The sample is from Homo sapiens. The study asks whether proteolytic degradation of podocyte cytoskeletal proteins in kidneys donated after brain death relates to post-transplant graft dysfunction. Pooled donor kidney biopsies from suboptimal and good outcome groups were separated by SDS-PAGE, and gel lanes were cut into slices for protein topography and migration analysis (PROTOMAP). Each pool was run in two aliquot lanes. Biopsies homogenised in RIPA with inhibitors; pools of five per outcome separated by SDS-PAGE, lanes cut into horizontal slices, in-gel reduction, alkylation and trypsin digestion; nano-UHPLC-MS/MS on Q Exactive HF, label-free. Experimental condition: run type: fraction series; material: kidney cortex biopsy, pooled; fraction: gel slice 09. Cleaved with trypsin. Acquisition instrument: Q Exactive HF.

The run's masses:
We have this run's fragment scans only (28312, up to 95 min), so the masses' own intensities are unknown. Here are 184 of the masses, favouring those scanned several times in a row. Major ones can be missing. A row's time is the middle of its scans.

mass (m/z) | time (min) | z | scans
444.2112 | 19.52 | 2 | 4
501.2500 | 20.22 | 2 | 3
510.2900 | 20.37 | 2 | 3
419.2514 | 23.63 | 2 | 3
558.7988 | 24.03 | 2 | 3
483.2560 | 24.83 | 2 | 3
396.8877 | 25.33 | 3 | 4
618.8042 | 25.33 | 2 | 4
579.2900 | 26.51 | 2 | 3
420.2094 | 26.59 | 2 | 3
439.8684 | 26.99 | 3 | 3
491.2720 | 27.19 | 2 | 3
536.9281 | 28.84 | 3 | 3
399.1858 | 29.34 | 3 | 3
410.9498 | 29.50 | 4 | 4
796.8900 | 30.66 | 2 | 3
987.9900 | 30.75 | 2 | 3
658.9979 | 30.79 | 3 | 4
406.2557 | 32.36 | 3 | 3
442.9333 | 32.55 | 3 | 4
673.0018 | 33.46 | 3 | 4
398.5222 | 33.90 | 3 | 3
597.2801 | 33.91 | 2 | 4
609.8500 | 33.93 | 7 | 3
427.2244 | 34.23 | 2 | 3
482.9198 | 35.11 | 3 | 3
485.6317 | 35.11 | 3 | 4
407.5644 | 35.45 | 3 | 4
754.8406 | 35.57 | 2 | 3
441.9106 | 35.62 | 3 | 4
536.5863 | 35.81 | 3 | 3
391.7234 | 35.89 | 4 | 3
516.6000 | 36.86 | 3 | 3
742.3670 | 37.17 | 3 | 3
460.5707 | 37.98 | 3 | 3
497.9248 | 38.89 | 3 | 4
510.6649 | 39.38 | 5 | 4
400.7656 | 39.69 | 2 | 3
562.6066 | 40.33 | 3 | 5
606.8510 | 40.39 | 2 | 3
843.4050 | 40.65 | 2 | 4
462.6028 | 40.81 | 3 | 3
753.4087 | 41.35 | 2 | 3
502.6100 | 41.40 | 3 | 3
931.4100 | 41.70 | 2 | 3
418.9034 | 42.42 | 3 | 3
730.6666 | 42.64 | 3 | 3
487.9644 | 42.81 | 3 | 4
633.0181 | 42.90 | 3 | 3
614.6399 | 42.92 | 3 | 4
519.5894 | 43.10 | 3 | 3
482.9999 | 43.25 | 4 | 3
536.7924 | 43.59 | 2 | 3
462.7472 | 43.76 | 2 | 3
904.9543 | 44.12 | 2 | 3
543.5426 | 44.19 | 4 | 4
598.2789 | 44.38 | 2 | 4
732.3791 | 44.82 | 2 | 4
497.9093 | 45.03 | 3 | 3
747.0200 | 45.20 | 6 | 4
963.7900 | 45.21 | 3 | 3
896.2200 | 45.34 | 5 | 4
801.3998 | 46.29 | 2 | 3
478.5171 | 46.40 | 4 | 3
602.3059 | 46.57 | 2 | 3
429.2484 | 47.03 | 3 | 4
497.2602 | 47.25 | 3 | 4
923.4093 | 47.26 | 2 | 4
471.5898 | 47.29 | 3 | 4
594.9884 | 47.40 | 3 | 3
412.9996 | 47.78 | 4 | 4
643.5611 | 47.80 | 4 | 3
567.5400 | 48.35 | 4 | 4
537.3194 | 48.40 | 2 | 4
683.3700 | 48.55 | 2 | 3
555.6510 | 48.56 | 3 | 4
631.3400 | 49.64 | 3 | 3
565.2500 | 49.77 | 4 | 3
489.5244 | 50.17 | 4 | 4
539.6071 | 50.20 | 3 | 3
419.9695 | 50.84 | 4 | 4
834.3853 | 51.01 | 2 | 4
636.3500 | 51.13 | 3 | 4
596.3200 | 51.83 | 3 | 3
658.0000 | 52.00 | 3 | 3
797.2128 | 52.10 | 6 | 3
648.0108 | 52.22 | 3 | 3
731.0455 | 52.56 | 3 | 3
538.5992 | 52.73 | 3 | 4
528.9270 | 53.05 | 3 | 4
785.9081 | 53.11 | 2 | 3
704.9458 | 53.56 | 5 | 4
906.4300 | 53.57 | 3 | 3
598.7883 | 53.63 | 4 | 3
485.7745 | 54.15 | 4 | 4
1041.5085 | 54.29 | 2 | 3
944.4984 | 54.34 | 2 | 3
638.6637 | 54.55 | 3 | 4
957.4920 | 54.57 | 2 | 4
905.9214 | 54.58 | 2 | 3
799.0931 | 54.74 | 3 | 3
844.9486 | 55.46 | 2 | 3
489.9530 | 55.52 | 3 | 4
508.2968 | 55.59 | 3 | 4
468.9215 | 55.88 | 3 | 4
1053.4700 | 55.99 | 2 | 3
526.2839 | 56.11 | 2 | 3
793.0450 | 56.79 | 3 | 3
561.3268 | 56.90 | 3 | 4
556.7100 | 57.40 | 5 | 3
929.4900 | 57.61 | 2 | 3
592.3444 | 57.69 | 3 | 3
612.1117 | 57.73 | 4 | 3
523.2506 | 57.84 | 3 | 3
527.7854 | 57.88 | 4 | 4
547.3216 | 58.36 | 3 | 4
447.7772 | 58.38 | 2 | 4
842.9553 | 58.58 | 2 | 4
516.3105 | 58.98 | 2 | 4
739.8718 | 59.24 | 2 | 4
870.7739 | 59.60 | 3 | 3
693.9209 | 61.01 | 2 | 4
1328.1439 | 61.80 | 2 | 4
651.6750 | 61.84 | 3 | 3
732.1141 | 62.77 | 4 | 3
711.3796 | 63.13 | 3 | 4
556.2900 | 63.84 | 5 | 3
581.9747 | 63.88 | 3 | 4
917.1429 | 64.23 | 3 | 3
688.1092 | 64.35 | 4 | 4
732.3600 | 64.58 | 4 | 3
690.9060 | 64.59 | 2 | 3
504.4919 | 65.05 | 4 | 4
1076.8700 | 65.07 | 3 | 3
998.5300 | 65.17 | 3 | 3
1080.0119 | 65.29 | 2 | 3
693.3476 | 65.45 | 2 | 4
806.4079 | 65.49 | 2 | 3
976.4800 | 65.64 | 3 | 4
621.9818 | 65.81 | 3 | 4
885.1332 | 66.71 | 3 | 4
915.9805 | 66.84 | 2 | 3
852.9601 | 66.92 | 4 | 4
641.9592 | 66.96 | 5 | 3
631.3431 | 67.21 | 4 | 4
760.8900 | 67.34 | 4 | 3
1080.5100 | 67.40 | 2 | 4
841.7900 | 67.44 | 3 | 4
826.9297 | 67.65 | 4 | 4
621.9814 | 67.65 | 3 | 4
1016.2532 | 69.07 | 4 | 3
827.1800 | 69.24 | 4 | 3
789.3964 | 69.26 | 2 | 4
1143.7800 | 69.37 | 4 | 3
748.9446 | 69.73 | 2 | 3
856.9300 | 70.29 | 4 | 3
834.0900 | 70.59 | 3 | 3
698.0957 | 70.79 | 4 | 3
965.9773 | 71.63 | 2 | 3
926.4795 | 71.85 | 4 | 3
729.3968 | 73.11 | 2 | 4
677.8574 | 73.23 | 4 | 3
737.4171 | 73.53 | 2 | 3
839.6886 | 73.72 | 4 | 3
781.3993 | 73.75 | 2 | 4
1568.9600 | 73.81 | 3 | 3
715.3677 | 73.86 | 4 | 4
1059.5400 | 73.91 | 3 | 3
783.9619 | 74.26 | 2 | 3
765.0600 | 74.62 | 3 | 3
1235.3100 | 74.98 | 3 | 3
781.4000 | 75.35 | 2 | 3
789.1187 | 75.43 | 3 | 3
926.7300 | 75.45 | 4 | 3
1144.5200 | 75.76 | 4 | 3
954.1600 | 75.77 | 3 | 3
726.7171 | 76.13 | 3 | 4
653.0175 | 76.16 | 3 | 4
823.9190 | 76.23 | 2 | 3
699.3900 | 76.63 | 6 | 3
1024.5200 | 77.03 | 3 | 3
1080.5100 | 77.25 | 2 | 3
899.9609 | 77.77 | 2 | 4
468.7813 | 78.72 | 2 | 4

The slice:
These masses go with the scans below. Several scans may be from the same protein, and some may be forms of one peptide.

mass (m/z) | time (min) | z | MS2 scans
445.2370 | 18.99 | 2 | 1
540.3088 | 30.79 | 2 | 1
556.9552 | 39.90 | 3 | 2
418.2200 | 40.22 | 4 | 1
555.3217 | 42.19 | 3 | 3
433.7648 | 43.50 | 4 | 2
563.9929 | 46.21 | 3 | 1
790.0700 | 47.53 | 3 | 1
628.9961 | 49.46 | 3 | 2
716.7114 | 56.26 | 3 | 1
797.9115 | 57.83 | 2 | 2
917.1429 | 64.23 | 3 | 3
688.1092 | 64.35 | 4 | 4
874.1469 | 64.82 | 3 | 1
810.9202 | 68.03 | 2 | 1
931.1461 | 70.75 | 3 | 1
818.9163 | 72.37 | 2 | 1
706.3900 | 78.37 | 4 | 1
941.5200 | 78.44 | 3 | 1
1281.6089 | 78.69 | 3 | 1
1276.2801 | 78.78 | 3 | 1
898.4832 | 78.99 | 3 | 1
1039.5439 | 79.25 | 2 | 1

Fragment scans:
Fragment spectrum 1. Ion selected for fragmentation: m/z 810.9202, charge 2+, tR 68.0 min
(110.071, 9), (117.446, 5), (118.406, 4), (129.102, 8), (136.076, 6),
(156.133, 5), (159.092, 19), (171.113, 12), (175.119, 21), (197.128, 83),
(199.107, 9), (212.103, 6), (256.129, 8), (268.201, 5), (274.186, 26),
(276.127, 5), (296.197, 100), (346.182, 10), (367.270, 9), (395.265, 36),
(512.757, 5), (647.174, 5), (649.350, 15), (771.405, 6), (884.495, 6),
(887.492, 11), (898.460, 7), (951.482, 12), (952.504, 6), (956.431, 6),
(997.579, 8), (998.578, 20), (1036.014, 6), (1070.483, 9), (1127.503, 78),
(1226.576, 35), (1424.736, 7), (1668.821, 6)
Ions assigned: y1 = 175.119; y3 = 346.182; y8 = 956.431; y9 = 1070.483; y10 = 1127.503; y11 = 1226.576; b2 = 197.128; b3 = 296.197; b4 = 395.265; a3 = 268.201; a4 = 367.270
Sequence: (+26.02)-IGVVVGNC(+57.02)FGFVGNR (highly likely)

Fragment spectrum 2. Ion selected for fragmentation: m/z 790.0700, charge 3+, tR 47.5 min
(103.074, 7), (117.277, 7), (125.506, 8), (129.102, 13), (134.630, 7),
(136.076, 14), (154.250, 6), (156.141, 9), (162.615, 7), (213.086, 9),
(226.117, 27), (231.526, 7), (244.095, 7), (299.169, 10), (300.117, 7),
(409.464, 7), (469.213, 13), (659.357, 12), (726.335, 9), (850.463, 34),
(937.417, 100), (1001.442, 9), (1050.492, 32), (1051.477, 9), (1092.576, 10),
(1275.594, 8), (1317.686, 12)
Ions assigned: y7 = 850.463; y9 = 1092.576; y11 = 1317.686; y11^2 = 659.357; b7 = 937.417; b7^2 = 469.213; b8 = 1050.492; b10 = 1275.594; y1-H2O = 129.102; int(PD) = 213.086; int(PQ) = 226.117; int(PSD) = 300.117; imm Y = 136.076
Sequence: YYRQNPDIPQLEPSDYLKK picked at isotope +1 (about even)

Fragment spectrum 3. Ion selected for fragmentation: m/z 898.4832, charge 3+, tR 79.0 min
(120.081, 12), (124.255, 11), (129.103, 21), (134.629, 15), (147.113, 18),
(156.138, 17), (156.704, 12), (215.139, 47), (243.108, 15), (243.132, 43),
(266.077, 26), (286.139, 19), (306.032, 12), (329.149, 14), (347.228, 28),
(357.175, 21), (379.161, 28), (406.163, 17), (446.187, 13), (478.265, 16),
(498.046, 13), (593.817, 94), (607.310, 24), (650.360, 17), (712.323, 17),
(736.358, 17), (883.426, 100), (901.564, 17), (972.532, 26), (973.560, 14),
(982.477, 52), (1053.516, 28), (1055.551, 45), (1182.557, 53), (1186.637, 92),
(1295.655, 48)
Ions assigned: y1 = 147.113; y3 = 347.228; y4 = 478.265; y5 = 607.310; y6 = 736.358; y7 = 883.426; y8 = 982.477; y9 = 1053.516; y10 = 1182.557; y11 = 1295.655; b2 = 215.139; b10 = 972.532; b12 = 1186.637; b12^2 = 593.817; b13^2 = 650.360; y1-H2O = 129.103; int(EL) = 243.132; int(ELGG) = 357.175; int(FEE) = 406.163; imm F = 120.081
Sequence: LTSSVKELGGVDLVIEAVFEEMSLK (almost certain)

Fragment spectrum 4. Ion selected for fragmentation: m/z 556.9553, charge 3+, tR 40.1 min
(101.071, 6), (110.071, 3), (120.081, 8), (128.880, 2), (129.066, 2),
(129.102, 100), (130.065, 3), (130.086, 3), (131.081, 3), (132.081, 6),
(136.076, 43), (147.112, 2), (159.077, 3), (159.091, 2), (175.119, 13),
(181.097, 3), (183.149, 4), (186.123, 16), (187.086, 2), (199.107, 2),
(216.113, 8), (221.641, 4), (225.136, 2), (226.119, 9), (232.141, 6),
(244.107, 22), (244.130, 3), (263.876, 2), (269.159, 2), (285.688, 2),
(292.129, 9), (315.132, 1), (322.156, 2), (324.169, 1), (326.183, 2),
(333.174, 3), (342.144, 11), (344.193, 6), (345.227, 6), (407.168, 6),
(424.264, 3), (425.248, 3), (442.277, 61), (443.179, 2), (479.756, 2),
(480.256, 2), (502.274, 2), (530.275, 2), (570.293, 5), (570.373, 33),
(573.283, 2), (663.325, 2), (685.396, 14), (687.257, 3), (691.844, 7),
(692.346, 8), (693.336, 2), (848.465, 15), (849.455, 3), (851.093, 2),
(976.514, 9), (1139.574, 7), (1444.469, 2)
Ions assigned: y1 = 175.119; y2 = 232.141; y3 = 345.227; y4 = 442.277; y4^2 = 221.641; y5 = 570.373; y5^2 = 285.688; y6 = 685.396; y7 = 848.465; y8 = 976.514; y9 = 1139.574; y9^2 = 570.293; y10^2 = 663.325; y11^2 = 691.844; b2 = 159.077; b4 = 344.193; b5 = 530.275; b6 = 693.336; y4-H2O = 424.264; y4-NH3 = 425.248; y8-H2O^2 = 479.756; y8-NH3^2 = 480.256; b3-H2O = 269.159; b4-H2O = 326.183; a2 = 131.081; a5 = 502.274; int(GK) = 186.123; int(GW-CO) = 216.113; int(GW) = 244.107; int(DK) = 244.130; int(YQ) = 292.129; int(GWY) = 407.168; imm Q = 101.071; imm Y = 136.076; imm W = 159.091; y11^2+i = 692.346
Sequence: TGKGWYQYDKPLGR (almost certain)

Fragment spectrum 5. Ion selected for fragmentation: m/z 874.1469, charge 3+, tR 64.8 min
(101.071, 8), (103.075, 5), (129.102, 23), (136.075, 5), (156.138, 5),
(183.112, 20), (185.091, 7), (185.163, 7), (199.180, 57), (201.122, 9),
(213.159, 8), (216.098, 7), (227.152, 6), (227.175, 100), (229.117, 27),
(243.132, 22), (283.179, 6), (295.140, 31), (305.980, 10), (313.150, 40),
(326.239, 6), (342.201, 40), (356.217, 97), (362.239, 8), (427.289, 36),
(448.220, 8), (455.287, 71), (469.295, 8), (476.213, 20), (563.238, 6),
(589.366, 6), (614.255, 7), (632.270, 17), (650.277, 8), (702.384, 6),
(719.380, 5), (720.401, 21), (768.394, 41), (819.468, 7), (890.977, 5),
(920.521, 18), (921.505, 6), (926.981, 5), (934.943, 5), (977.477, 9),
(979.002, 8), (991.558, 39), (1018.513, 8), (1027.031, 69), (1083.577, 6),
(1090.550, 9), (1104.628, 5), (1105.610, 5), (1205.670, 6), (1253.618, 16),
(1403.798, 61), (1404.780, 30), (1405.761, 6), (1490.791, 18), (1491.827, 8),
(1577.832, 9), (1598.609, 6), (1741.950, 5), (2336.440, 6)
Ions assigned: y3 = 362.239; y5 = 589.366; y6 = 720.401; y7 = 819.468; y8 = 920.521; y9 = 991.558; y10 = 1104.628; y11 = 1205.670; y13 = 1403.798; y15 = 1577.832; y19^2 = 1027.031; y20^2 = 1083.577; b2 = 227.175; b3 = 356.217; b4 = 455.287; y1-H2O = 129.102; y6-H2O = 702.384; y19-NH3^2 = 1018.513; a2 = 199.180; a4 = 427.289; int(TV-H2O) = 183.112; int(PS) = 185.091; int(VI-CO) = 185.163; int(TV) = 201.122; int(VI) = 213.159; int(SQ) = 216.098; int(EV) = 229.117; int(LE) = 243.132; int(PSQ-H2O) = 295.140; int(PSQ) = 313.150; int(LEV) = 342.201; int(PSQY) = 476.213; int(PSQYSS) = 650.277; imm Q = 101.071; imm Y = 136.075
Sequence: LLEVIPSQYSSPTTIATVMNLSKK (almost certain)

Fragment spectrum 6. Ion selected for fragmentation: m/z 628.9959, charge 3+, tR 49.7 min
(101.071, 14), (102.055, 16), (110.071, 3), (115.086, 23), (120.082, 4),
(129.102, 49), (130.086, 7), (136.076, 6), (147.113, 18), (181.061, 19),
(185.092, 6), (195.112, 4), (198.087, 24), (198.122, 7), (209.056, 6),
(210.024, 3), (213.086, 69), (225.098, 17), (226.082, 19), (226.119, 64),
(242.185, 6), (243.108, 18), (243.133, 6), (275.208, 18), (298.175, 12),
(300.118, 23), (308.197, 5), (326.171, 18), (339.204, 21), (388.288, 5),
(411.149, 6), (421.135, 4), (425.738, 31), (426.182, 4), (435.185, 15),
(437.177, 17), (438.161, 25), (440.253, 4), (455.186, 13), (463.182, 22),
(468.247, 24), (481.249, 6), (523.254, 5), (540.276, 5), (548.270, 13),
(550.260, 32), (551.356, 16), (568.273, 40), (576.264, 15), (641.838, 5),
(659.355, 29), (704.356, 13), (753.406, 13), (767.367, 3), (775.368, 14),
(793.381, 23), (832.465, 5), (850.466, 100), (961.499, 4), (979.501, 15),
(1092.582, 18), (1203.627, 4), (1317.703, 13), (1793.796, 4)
Ions assigned: y1 = 147.113; y2 = 275.208; y3 = 388.288; y4 = 551.356; y6 = 753.406; y7 = 850.466; y7^2 = 425.738; y8 = 979.501; y9 = 1092.582; y11 = 1317.703; y11^2 = 659.355; b2 = 243.108; b4 = 455.186; b5 = 568.273; b7 = 793.381; y1-H2O = 129.102; y1-NH3 = 130.086; y7-H2O = 832.465; y8-H2O = 961.499; y8-H2O^2 = 481.249; y10-NH3 = 1203.627; b2-H2O = 225.098; b2-NH3 = 226.082; b4-H2O = 437.177; b4-NH3 = 438.161; b5-H2O = 550.260; b7-H2O = 775.368; a1 = 101.071; a5 = 540.276; int(PS) = 185.092; int(PQ-CO) = 198.122; int(PD) = 213.086; int(PQ) = 226.119; int(LK) = 242.185; int(LE) = 243.133; int(PSD) = 300.118; int(PDI) = 326.171; int(IPQ) = 339.204; int(PSDY) = 463.182; int(PQLE) = 468.247; int(PSDYL) = 576.264; int(PSDYLK) = 704.356; imm E = 102.055; imm Y = 136.076
Sequence: QNPDIPQLEPSDYLKK (almost certain)

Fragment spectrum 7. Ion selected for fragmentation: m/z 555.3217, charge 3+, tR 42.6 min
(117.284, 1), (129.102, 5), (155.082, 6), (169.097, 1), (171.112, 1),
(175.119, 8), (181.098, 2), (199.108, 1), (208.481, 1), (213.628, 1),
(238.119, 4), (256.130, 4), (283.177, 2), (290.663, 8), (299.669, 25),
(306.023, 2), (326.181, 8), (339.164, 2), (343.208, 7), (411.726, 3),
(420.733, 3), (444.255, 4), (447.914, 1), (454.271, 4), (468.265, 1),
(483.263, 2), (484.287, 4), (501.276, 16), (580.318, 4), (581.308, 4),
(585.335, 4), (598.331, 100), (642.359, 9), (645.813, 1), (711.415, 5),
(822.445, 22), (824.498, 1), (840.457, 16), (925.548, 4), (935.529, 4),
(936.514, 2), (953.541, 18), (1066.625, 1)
Ions assigned: y1 = 175.119; y3 = 343.208; y4 = 444.255; y5 = 501.276; y6 = 598.331; y6^2 = 299.669; y7 = 711.415; y8 = 824.498; y9 = 925.548; b5 = 484.287; b6 = 585.335; b7 = 642.359; b9 = 840.457; b9^2 = 420.733; b10 = 953.541; b11 = 1066.625; y3-NH3 = 326.181; y4-H2O^2 = 213.628; y5-H2O = 483.263; y6-H2O = 580.318; y6-NH3 = 581.308; y6-H2O^2 = 290.663; y9-H2O^2 = 454.271; b2-NH3 = 169.097; b9-H2O = 822.445; b9-H2O^2 = 411.726; b10-H2O = 935.529; b10-NH3 = 936.514; b10-H2O^2 = 468.265; int(GP) = 155.082; int(GL) = 171.112; int(PT-H2O) = 181.098; int(PT) = 199.108; int(TGP-H2O) = 238.119; int(TGP) = 256.130
Sequence: KGQGLTGPTLLPGTPAR (almost certain)

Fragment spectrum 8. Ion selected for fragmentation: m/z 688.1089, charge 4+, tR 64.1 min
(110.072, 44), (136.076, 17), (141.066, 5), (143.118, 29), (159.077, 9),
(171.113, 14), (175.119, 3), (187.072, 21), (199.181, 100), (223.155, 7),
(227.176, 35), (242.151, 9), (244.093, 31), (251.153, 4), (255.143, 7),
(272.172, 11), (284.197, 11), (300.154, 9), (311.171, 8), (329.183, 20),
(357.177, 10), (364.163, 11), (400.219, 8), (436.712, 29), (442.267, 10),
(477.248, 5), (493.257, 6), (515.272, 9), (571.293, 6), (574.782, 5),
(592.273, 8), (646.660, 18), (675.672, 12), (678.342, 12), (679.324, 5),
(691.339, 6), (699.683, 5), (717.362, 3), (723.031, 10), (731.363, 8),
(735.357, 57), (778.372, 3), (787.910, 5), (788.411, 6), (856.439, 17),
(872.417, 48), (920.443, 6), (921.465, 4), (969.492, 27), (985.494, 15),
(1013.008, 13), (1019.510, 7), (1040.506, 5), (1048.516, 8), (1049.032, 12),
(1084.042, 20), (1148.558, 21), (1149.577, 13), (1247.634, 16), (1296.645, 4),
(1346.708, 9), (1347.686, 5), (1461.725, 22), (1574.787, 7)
Ions assigned: y1 = 175.119; y2 = 272.172; y4 = 515.272; y5 = 678.342; y6 = 735.357; y7 = 872.417; y7^2 = 436.712; y8 = 985.494; y8^2 = 493.257; y9 = 1148.558; y9^2 = 574.782; y10 = 1247.634; y11 = 1346.708; y12 = 1461.725; y12^2 = 731.363; y13^2 = 787.910; y14^2 = 856.439; y14^3 = 571.293; y16^2 = 969.492; y16^3 = 646.660; y17^2 = 1013.008; y17^3 = 675.672; y18^2 = 1048.516; y19^2 = 1084.042; y19^3 = 723.031; b2 = 227.176; b3 = 284.197; y2-NH3 = 255.143; a2 = 199.181; int(AS-H2O) = 141.066; int(LG-CO) = 143.118; int(AS) = 159.077; int(LG) = 171.113; int(GE) = 187.072; int(HI-CO) = 223.155; int(GIA) = 242.151; int(GEG) = 244.093; int(HI) = 251.153; int(LGE) = 300.154; int(LGEG) = 357.177; int(PEH) = 364.163; int(PEHI) = 477.248; int(PEHID) = 592.273; int(PEHIDV) = 691.339; imm H = 110.072; imm Y = 136.076; y13^2+i = 788.411
Sequence: ILGEGIAASPEHIDVVYLHGYGWPR (almost certain)

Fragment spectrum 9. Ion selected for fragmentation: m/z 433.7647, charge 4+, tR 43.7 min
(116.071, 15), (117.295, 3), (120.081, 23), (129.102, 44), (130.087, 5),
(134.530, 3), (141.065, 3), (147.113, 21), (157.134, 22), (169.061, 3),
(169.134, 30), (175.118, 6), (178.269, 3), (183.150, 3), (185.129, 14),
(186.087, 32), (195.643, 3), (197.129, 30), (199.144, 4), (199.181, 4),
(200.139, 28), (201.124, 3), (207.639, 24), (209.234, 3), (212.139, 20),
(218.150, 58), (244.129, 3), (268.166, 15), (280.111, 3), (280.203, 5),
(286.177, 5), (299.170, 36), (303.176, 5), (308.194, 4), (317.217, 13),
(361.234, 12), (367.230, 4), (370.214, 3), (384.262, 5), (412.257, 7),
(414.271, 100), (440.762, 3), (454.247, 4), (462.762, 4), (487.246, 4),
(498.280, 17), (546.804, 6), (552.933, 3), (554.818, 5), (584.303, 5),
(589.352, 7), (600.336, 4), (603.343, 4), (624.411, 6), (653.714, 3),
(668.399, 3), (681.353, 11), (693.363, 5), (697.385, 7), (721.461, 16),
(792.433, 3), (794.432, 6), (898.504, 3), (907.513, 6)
Ions assigned: y1 = 147.113; y2 = 218.150; y3 = 317.217; y4 = 414.271; y4^2 = 207.639; y6 = 624.411; y7 = 721.461; y7^2 = 361.234; b2 = 185.129; b3 = 299.170; b4 = 412.257; b10^2 = 554.818; b10^3 = 370.214; b11^2 = 603.343; y1-H2O = 129.102; y1-NH3 = 130.087; y2-H2O = 200.139; y2-NH3 = 201.124; a2 = 157.134; a4 = 384.262; int(PV-CO) = 169.134; int(AN) = 186.087; int(PV) = 197.129; int(KD) = 244.129; int(PVA) = 268.166; int(PPI) = 308.194
Sequence: IANILKDKDPPIPVAK (almost certain)

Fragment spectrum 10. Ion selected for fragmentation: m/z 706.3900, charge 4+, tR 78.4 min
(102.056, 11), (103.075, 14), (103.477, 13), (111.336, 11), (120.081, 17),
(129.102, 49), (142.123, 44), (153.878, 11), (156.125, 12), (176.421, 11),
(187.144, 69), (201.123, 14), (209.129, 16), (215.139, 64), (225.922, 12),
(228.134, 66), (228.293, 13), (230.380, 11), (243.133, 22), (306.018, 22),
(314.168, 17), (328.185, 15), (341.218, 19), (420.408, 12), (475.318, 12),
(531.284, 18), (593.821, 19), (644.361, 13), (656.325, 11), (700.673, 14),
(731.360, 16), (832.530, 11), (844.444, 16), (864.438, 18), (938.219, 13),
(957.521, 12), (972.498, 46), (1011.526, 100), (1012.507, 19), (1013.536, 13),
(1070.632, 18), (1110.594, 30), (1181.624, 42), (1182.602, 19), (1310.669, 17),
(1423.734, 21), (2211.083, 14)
Ions assigned: y4 = 475.318; y7 = 864.438; y8 = 1011.526; y9 = 1110.594; y10 = 1181.624; y11 = 1310.669; y12 = 1423.734; b2 = 215.139; b12^2 = 593.821; y1-H2O = 129.102; a2 = 187.144; int(LGG) = 228.134; int(VDL) = 328.185; imm E = 102.056; imm F = 120.081
Sequence: LTSSVKELGGVDLVIEAVFEEMSLKK picked at isotope +1 (highly likely)

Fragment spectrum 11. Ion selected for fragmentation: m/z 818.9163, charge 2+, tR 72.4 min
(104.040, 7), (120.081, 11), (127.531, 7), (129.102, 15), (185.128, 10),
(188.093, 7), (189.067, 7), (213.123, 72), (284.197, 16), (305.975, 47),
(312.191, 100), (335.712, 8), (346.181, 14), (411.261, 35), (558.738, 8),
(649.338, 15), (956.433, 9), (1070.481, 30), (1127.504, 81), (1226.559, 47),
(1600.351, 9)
Relative to scan 1, this peptide measures about 15.99 Da heavier. The peaks in common include that scan's y3, y8, y9, y10 and y11. Shifted by that mass: that scan's b2 to 213.123, b3 to 312.191, b4 to 411.261.
Ions assigned: y3 = 346.181; y6 = 649.338; y8 = 956.433; y9 = 1070.481; y10 = 1127.504; y11 = 1226.559; b2 = 213.123; b3 = 312.191; b4 = 411.261; a2 = 185.128; a3 = 284.197; imm F = 120.081
Sequence: (+42.01)-IGVVVGNC(+57.02)FGFVGNR (highly likely)

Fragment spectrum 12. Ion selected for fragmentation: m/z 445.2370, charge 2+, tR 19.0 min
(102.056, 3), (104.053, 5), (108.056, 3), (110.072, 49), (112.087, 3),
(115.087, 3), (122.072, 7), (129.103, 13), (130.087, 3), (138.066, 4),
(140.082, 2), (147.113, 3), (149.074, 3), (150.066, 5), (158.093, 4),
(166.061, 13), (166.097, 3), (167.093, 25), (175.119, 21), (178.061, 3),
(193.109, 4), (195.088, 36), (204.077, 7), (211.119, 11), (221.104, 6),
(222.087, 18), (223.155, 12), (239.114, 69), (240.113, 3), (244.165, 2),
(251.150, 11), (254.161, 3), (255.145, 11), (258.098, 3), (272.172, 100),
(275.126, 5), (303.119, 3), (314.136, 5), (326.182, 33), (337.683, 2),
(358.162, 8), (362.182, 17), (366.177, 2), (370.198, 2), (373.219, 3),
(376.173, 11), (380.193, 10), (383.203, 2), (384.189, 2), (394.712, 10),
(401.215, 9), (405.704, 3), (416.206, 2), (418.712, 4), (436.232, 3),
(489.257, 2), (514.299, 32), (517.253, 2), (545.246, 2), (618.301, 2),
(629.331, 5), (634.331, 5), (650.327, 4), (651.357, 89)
Ions assigned: y1 = 175.119; y2 = 272.172; y3 = 401.215; y4 = 514.299; y5 = 651.357; y5^2 = 326.182; y6^2 = 394.712; b2 = 239.114; b3 = 376.173; b4 = 489.257; b5 = 618.301; y1-NH3 = 158.093; y2-H2O = 254.161; y2-NH3 = 255.145; y3-H2O = 383.203; y3-NH3 = 384.189; y5-NH3 = 634.331; b2-H2O = 221.104; b3-H2O = 358.162; a2 = 211.119; parent-H2O^2 = 436.232; int(HI-CO) = 223.155; int(HI) = 251.150; int(HH) = 275.126; int(HIE-H2O) = 362.182; int(HIE) = 380.193; int(HHIE) = 517.253; imm E = 102.056; imm H = 110.072; imm R-NH3 = 112.087
Sequence: THHIEPR (almost certain)

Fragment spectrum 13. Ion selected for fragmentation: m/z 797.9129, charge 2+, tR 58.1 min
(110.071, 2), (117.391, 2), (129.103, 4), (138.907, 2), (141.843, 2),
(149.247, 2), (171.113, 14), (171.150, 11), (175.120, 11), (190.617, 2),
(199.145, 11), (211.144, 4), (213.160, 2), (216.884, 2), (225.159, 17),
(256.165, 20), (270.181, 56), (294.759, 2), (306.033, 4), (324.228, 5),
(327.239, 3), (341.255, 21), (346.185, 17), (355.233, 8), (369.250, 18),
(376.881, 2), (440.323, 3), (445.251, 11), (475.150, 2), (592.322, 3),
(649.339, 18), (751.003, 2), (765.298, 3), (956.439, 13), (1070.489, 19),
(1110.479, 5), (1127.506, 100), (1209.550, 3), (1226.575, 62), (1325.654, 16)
Relative to scan 1, the neutral mass is about 26.01 Da lighter. Recurring here: that scan's y1, y3, y8, y9, y10 and y11. Moved by the same mass: that scan's b2 to 171.113, b3 to 270.181, b4 to 369.250.
Ions assigned: y1 = 175.120; y3 = 346.185; y4 = 445.251; y5 = 592.322; y6 = 649.339; y8 = 956.439; y9 = 1070.489; y10 = 1127.506; y11 = 1226.575; y12 = 1325.654; b2 = 171.113; b3 = 270.181; b4 = 369.250; y10-NH3 = 1110.479; y11-NH3 = 1209.550; a4 = 341.255; int(VV-CO) = 171.150; int(VV) = 199.145; int(GVV) = 256.165; int(GVVV) = 355.233
Sequence: IGVVVGNC(+57.02)FGFVGNR (almost certain)

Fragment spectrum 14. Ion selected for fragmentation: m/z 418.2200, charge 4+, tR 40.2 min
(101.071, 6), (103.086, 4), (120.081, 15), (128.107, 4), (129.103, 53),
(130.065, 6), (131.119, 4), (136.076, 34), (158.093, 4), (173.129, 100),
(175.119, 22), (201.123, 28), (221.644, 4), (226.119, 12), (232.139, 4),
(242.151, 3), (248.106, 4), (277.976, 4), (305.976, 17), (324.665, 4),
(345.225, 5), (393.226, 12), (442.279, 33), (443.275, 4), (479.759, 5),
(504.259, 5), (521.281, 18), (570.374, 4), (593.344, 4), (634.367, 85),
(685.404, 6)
Ions assigned: y1 = 175.119; y2 = 232.139; y3 = 345.225; y4 = 442.279; y4^2 = 221.644; y5 = 570.374; y6 = 685.404; y12^3 = 504.259; y1-NH3 = 158.093; y8-H2O^2 = 479.759; imm Q = 101.071; imm Y = 136.076
Sequence: TGKGWYQYDKPLGR picked at isotope +1 (almost certain)

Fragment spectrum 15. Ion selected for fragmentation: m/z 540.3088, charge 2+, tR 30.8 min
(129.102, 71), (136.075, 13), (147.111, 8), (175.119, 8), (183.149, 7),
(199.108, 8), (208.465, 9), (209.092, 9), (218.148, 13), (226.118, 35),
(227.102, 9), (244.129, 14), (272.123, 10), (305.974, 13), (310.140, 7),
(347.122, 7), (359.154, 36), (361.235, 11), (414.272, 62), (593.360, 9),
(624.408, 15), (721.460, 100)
Against scan 9, this peptide measures about 652.43 Da lighter. The peaks in common include that scan's y1, y2, y4, y6, y7 and y7^2.
Ions assigned: y1 = 147.111; y2 = 218.148; y4 = 414.272; y6 = 624.408; y7 = 721.460; y7^2 = 361.235; b2 = 244.129; b3 = 359.154; y1-H2O = 129.102; b2-H2O = 226.118; b2-NH3 = 227.102; int(DPP) = 310.140
Sequence: DKDPPIPVAK (almost certain)

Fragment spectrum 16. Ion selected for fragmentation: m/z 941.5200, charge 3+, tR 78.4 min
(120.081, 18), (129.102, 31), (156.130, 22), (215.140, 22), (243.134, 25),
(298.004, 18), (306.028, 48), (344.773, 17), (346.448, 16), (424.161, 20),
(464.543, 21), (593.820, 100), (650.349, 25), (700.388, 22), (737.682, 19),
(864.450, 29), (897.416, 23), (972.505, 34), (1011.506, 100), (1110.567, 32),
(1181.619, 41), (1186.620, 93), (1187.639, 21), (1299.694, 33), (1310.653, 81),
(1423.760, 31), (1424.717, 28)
Ions assigned: y7 = 864.450; y8 = 1011.506; y9 = 1110.567; y10 = 1181.619; y11 = 1310.653; y12 = 1423.760; b2 = 215.140; b12 = 1186.620; b12^2 = 593.820; b13 = 1299.694; b13^2 = 650.349; y1-H2O = 129.102; imm F = 120.081
Sequence: LTSSVKELGGVDLVIEAVFEEMSLKK picked at isotope +1 (highly likely)

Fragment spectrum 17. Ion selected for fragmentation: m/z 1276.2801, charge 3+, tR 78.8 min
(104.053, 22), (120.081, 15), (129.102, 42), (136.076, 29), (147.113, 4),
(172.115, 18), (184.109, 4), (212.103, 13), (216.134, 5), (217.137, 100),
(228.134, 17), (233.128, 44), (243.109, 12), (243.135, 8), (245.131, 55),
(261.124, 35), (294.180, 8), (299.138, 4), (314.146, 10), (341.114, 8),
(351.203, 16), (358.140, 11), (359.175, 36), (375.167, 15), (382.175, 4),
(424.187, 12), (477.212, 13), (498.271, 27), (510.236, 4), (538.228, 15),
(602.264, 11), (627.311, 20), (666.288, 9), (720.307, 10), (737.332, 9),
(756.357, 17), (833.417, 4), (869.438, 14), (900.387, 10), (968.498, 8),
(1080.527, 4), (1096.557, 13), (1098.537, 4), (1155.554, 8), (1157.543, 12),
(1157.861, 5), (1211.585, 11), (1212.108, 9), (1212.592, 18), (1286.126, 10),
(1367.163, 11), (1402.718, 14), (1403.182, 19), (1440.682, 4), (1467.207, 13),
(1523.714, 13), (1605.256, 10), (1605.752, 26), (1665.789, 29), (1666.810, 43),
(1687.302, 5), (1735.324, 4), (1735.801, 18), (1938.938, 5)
Ions assigned: y1 = 147.113; y2 = 294.180; y3 = 351.203; y4 = 498.271; y5 = 627.311; y6 = 756.357; y7 = 869.438; y8 = 968.498; y9 = 1096.557; y10 = 1211.585; y14 = 1665.789; y14^2 = 833.417; y19^2 = 1098.537; b2 = 245.131; b3 = 359.175; y1-H2O = 129.102; b5-NH3 = 602.264; a2 = 217.137; int(NP-CO) = 184.109; int(NP) = 212.103; int(SK) = 216.134; int(LN) = 228.134; int(PY-CO) = 233.128; int(NQ) = 243.109; int(LE) = 243.135; int(PY) = 261.124; int(NQA) = 314.146; int(NPY) = 375.167; int(AYF) = 382.175; int(PYY) = 424.187; int(QAYF) = 510.236; int(NPYY) = 538.228; int(PYYNQ) = 666.288; imm M = 104.053; imm F = 120.081; imm Y = 136.076
Sequence: MLNPYYNQAYFLLEEGSKPEEVDQVLEEFGFK (highly likely)

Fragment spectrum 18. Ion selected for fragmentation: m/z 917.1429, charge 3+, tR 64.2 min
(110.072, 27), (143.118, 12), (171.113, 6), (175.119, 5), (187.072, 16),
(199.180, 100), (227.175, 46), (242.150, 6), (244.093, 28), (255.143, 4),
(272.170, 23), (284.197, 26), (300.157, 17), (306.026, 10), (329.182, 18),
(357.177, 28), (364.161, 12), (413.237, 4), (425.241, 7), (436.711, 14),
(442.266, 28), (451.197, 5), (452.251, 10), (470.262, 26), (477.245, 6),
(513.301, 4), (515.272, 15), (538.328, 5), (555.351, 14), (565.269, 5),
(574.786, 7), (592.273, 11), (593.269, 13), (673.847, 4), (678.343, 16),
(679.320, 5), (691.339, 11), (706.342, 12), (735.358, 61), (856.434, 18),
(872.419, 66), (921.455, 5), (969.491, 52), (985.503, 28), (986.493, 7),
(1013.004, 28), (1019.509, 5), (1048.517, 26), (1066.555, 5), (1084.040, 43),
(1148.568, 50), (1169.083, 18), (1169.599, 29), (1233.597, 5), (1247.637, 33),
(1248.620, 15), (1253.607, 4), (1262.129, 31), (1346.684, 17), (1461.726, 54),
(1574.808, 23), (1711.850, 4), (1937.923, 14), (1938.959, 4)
The same neutral mass as scan 8, at another charge and at about the same time. Shared peaks include scan 8's y10, y11, y12, y14^2, y16^2, y17^2, y18^2 and y19^2.
Ions assigned: y1 = 175.119; y2 = 272.170; y4 = 515.272; y5 = 678.343; y6 = 735.358; y7 = 872.419; y7^2 = 436.711; y8 = 985.503; y9 = 1148.568; y9^2 = 574.786; y10 = 1247.637; y11 = 1346.684; y11^2 = 673.847; y12 = 1461.726; y13 = 1574.808; y14 = 1711.850; y14^2 = 856.434; y16^2 = 969.491; y17^2 = 1013.004; y18^2 = 1048.517; y19^2 = 1084.040; y21^2 = 1169.083; y22^2 = 1233.597; y23^2 = 1262.129; b2 = 227.175; b3 = 284.197; b4 = 413.237; b5 = 470.262; y2-NH3 = 255.143; y23-NH3^2 = 1253.607; b5-H2O = 452.251; a2 = 199.180; a5 = 442.266; int(LG-CO) = 143.118; int(LG) = 171.113; int(GE) = 187.072; int(GIA) = 242.150; int(GEG) = 244.093; int(LGE) = 300.157; int(LGEG) = 357.177; int(PEH) = 364.161; int(SPEH) = 451.197; int(PEHI) = 477.245; int(PEHID) = 592.273; int(PEHIDV) = 691.339; imm H = 110.072
Sequence: ILGEGIAASPEHIDVVYLHGYGWPR (almost certain)

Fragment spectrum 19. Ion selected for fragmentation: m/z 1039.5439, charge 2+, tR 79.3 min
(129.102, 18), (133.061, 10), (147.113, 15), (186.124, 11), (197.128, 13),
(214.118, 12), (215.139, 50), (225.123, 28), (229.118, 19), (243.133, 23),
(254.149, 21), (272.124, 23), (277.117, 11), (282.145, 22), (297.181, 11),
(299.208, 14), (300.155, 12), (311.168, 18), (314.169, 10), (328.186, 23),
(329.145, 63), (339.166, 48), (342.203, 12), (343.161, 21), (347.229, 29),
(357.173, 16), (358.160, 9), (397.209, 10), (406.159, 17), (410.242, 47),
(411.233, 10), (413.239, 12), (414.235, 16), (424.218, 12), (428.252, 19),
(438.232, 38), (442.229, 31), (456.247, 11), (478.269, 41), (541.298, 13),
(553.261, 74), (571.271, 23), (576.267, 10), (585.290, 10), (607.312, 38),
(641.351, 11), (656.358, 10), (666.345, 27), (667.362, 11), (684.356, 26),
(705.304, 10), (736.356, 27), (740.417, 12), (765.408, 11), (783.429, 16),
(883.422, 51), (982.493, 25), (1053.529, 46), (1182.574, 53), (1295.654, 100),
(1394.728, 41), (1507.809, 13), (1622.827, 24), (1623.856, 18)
Against scan 3, the neutral mass is about 615.35 Da lighter. The peaks in common include scan 3's y4, y5, y6, y7, y8, y9, y10 and y11. Moved by the same mass: that scan's b10 to 357.173 (b4 here), b12 to 571.271 (b6 here).
Ions assigned: y1 = 147.113; y3 = 347.229; y4 = 478.269; y5 = 607.312; y6 = 736.356; y7 = 883.422; y8 = 982.493; y9 = 1053.529; y10 = 1182.574; y11 = 1295.654; y12 = 1394.728; y13 = 1507.809; y14 = 1622.827; b2 = 243.133; b3 = 300.155; b4 = 357.173; b5 = 456.247; b6 = 571.271; b7 = 684.356; b8 = 783.429; y1-H2O = 129.102; b2-H2O = 225.123; b3-H2O = 282.145; b4-H2O = 339.166; b5-H2O = 438.232; b6-H2O = 553.261; b7-H2O = 666.345; b8-H2O = 765.408; a2 = 215.139; a5 = 428.252; a7 = 656.358; int(GGV) = 214.118; int(DL) = 229.118; int(GVD) = 272.124; int(FE) = 277.117; int(IEA) = 314.169; int(VDL) = 328.186; int(GGVD) = 329.145; int(VIE) = 342.203; int(FEE) = 406.159; int(VIEA) = 413.239
Sequence: ELGGVDLVIEAVFEEMSLK (almost certain)

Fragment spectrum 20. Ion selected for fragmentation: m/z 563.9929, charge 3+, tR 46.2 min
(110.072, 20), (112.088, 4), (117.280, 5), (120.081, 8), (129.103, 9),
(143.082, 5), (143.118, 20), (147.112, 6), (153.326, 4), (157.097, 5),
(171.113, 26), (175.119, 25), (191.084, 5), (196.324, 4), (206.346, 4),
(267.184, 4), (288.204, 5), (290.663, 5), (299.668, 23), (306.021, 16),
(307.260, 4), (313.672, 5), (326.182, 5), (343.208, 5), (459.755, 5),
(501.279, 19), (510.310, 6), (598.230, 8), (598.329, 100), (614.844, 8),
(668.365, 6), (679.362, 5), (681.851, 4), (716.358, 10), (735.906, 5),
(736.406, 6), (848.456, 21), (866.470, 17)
Ions assigned: nothing assigned
Sequence: none found

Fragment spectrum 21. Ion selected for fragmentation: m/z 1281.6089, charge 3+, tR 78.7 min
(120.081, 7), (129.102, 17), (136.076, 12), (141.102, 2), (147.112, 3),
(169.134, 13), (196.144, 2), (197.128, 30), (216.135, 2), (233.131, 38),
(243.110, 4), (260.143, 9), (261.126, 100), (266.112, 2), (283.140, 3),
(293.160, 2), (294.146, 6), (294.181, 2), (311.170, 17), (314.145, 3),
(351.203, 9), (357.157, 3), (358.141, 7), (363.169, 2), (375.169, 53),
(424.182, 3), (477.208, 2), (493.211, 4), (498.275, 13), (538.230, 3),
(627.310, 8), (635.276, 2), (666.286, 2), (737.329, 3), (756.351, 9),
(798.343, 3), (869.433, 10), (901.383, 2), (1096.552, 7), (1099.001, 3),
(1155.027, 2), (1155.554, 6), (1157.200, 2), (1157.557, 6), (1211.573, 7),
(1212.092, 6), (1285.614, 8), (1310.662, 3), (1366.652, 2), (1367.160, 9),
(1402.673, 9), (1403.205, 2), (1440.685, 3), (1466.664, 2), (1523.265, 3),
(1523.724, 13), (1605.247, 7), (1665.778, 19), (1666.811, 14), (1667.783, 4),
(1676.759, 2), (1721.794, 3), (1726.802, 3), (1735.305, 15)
Against scan 17, this peptide measures about 15.99 Da heavier. Shared peaks include that scan's y3, y4, y5, y6, y7, y9, y10 and y14. Moved by the same mass: that scan's b2 to 261.126, b3 to 375.169.
Ions assigned: y1 = 147.112; y2 = 294.181; y3 = 351.203; y4 = 498.275; y5 = 627.310; y6 = 756.351; y7 = 869.433; y9 = 1096.552; y10 = 1211.573; y11 = 1310.662; y14 = 1665.778; y23^2 = 1366.652; y26^2 = 1523.265; b2 = 261.126; b3 = 375.169; b5 = 635.276; b6 = 798.343; y1-H2O = 129.102; b2-CH4SO = 197.128; b3-CH4SO = 311.170; b3-H2O = 357.157; b3-NH3 = 358.141; a2 = 233.131; int(SK) = 216.135; int(NQ) = 243.110; int(NQA) = 314.145; int(PYY) = 424.182; int(YNQA) = 477.208; int(NPYY) = 538.230; int(PYYNQ) = 666.286; imm F = 120.081; imm Y = 136.076
Sequence: M(+15.99)LNPYYNQAYFLLEEGSKPEEVDQVLEEFGFK (almost certain)

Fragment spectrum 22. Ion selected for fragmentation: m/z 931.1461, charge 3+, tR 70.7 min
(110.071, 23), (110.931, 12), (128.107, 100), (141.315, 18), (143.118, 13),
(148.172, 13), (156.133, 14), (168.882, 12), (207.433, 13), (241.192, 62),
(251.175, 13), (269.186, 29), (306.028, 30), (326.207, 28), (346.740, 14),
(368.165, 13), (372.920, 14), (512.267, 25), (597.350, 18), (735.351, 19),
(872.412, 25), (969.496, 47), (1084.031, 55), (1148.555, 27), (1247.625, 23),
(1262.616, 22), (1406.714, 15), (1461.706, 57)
Ions assigned: y6 = 735.351; y7 = 872.412; y9 = 1148.555; y10 = 1247.625; y12 = 1461.706; y19^2 = 1084.031; b2 = 269.186; b3 = 326.207; b5 = 512.267; b2-H2O = 251.175; a1 = 128.107; a2 = 241.192; imm H = 110.071
Sequence: (+42.01)-ILGEGIAASPEHIDVVYLHGYGWPR (about even)

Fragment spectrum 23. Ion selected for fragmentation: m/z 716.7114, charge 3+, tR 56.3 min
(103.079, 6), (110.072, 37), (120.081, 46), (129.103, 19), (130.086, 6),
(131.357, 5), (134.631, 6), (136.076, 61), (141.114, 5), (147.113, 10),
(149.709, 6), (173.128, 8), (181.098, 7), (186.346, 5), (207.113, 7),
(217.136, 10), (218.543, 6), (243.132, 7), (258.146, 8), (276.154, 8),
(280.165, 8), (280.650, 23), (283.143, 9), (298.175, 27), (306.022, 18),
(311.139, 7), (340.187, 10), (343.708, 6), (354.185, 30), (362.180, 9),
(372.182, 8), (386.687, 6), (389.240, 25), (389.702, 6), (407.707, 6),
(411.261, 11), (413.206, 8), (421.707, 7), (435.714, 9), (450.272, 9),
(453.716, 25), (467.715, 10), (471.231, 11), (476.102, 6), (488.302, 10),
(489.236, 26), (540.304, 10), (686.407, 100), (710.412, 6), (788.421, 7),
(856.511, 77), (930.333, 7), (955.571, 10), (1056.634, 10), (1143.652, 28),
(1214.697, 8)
Ions assigned: y1 = 147.113; y2 = 276.154; y3 = 389.240; y4 = 488.302; y6 = 686.407; y6^2 = 343.708; y8 = 856.511; y9 = 955.571; y10 = 1056.634; y11 = 1143.652; y12 = 1214.697; b8^2 = 467.715; y1-H2O = 129.103; y1-NH3 = 130.086; y2-H2O = 258.146; int(LE) = 243.132; int(PTV-H2O) = 280.165; int(FY-CO) = 283.143; int(PTV) = 298.175; int(FY) = 311.139; int(LPTV) = 411.261; int(PTVLE) = 540.304; imm H = 110.072; imm F = 120.081; imm Y = 136.076
Sequence: HKGGPM(+15.99)FYASTVGLPTVLEK (almost certain)

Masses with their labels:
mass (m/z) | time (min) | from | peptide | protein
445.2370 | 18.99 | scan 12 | THHIEPR | EHHADH
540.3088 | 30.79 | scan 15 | DKDPPIPVAK | PDIA4
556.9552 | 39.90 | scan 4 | TGKGWYQYDKPLGR | EHHADH
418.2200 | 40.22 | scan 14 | TGKGWYQYDKPLGR picked at isotope +1 | EHHADH
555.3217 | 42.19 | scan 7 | KGQGLTGPTLLPGTPAR | EHHADH
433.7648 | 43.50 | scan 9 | IANILKDKDPPIPVAK | PDIA4
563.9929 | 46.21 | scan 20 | unassigned | -
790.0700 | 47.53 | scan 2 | YYRQNPDIPQLEPSDYLKK picked at isotope +1 (uncertain) | EHHADH, if the peptide is right
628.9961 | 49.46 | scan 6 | QNPDIPQLEPSDYLKK | EHHADH
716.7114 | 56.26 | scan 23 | HKGGPM(+15.99)FYASTVGLPTVLEK | EHHADH
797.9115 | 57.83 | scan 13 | IGVVVGNC(+57.02)FGFVGNR | EHHADH
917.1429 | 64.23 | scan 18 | ILGEGIAASPEHIDVVYLHGYGWPR | EHHADH
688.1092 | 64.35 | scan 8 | ILGEGIAASPEHIDVVYLHGYGWPR | EHHADH
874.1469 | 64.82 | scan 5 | LLEVIPSQYSSPTTIATVMNLSKK | EHHADH
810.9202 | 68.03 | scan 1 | (+26.02)-IGVVVGNC(+57.02)FGFVGNR | EHHADH
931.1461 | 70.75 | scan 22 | (+42.01)-ILGEGIAASPEHIDVVYLHGYGWPR (only a guess) | EHHADH, if the peptide is right
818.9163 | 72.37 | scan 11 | (+42.01)-IGVVVGNC(+57.02)FGFVGNR | EHHADH
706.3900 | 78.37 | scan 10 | LTSSVKELGGVDLVIEAVFEEMSLKK picked at isotope +1 | EHHADH
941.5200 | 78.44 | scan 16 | LTSSVKELGGVDLVIEAVFEEMSLKK picked at isotope +1 | EHHADH
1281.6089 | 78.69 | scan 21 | M(+15.99)LNPYYNQAYFLLEEGSKPEEVDQVLEEFGFK | EHHADH
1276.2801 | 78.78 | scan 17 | MLNPYYNQAYFLLEEGSKPEEVDQVLEEFGFK | EHHADH
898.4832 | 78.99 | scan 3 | LTSSVKELGGVDLVIEAVFEEMSLK | EHHADH
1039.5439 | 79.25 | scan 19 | ELGGVDLVIEAVFEEMSLK | EHHADH

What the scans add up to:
- Scans 1, 3, 4, 5, 6, 7, 8, 10, 11, 12, 13, 14, 16, 17, 18, 19, 21 and 23: 12 peptides of Peroxisomal bifunctional enzyme (EHHADH, Q08426). These scans cover residues 365-390, 442-465, 469-515, 535-551, 575-588, 606-612, 634-678 and 685-700 of its 723 residues. Scans 2 and 22 may belong here too.
- Scans 9 and 15: 2 peptides of Protein disulfide-isomerase A4 (PDIA4, P13667). These scans cover residues 104-119 of its 645 residues.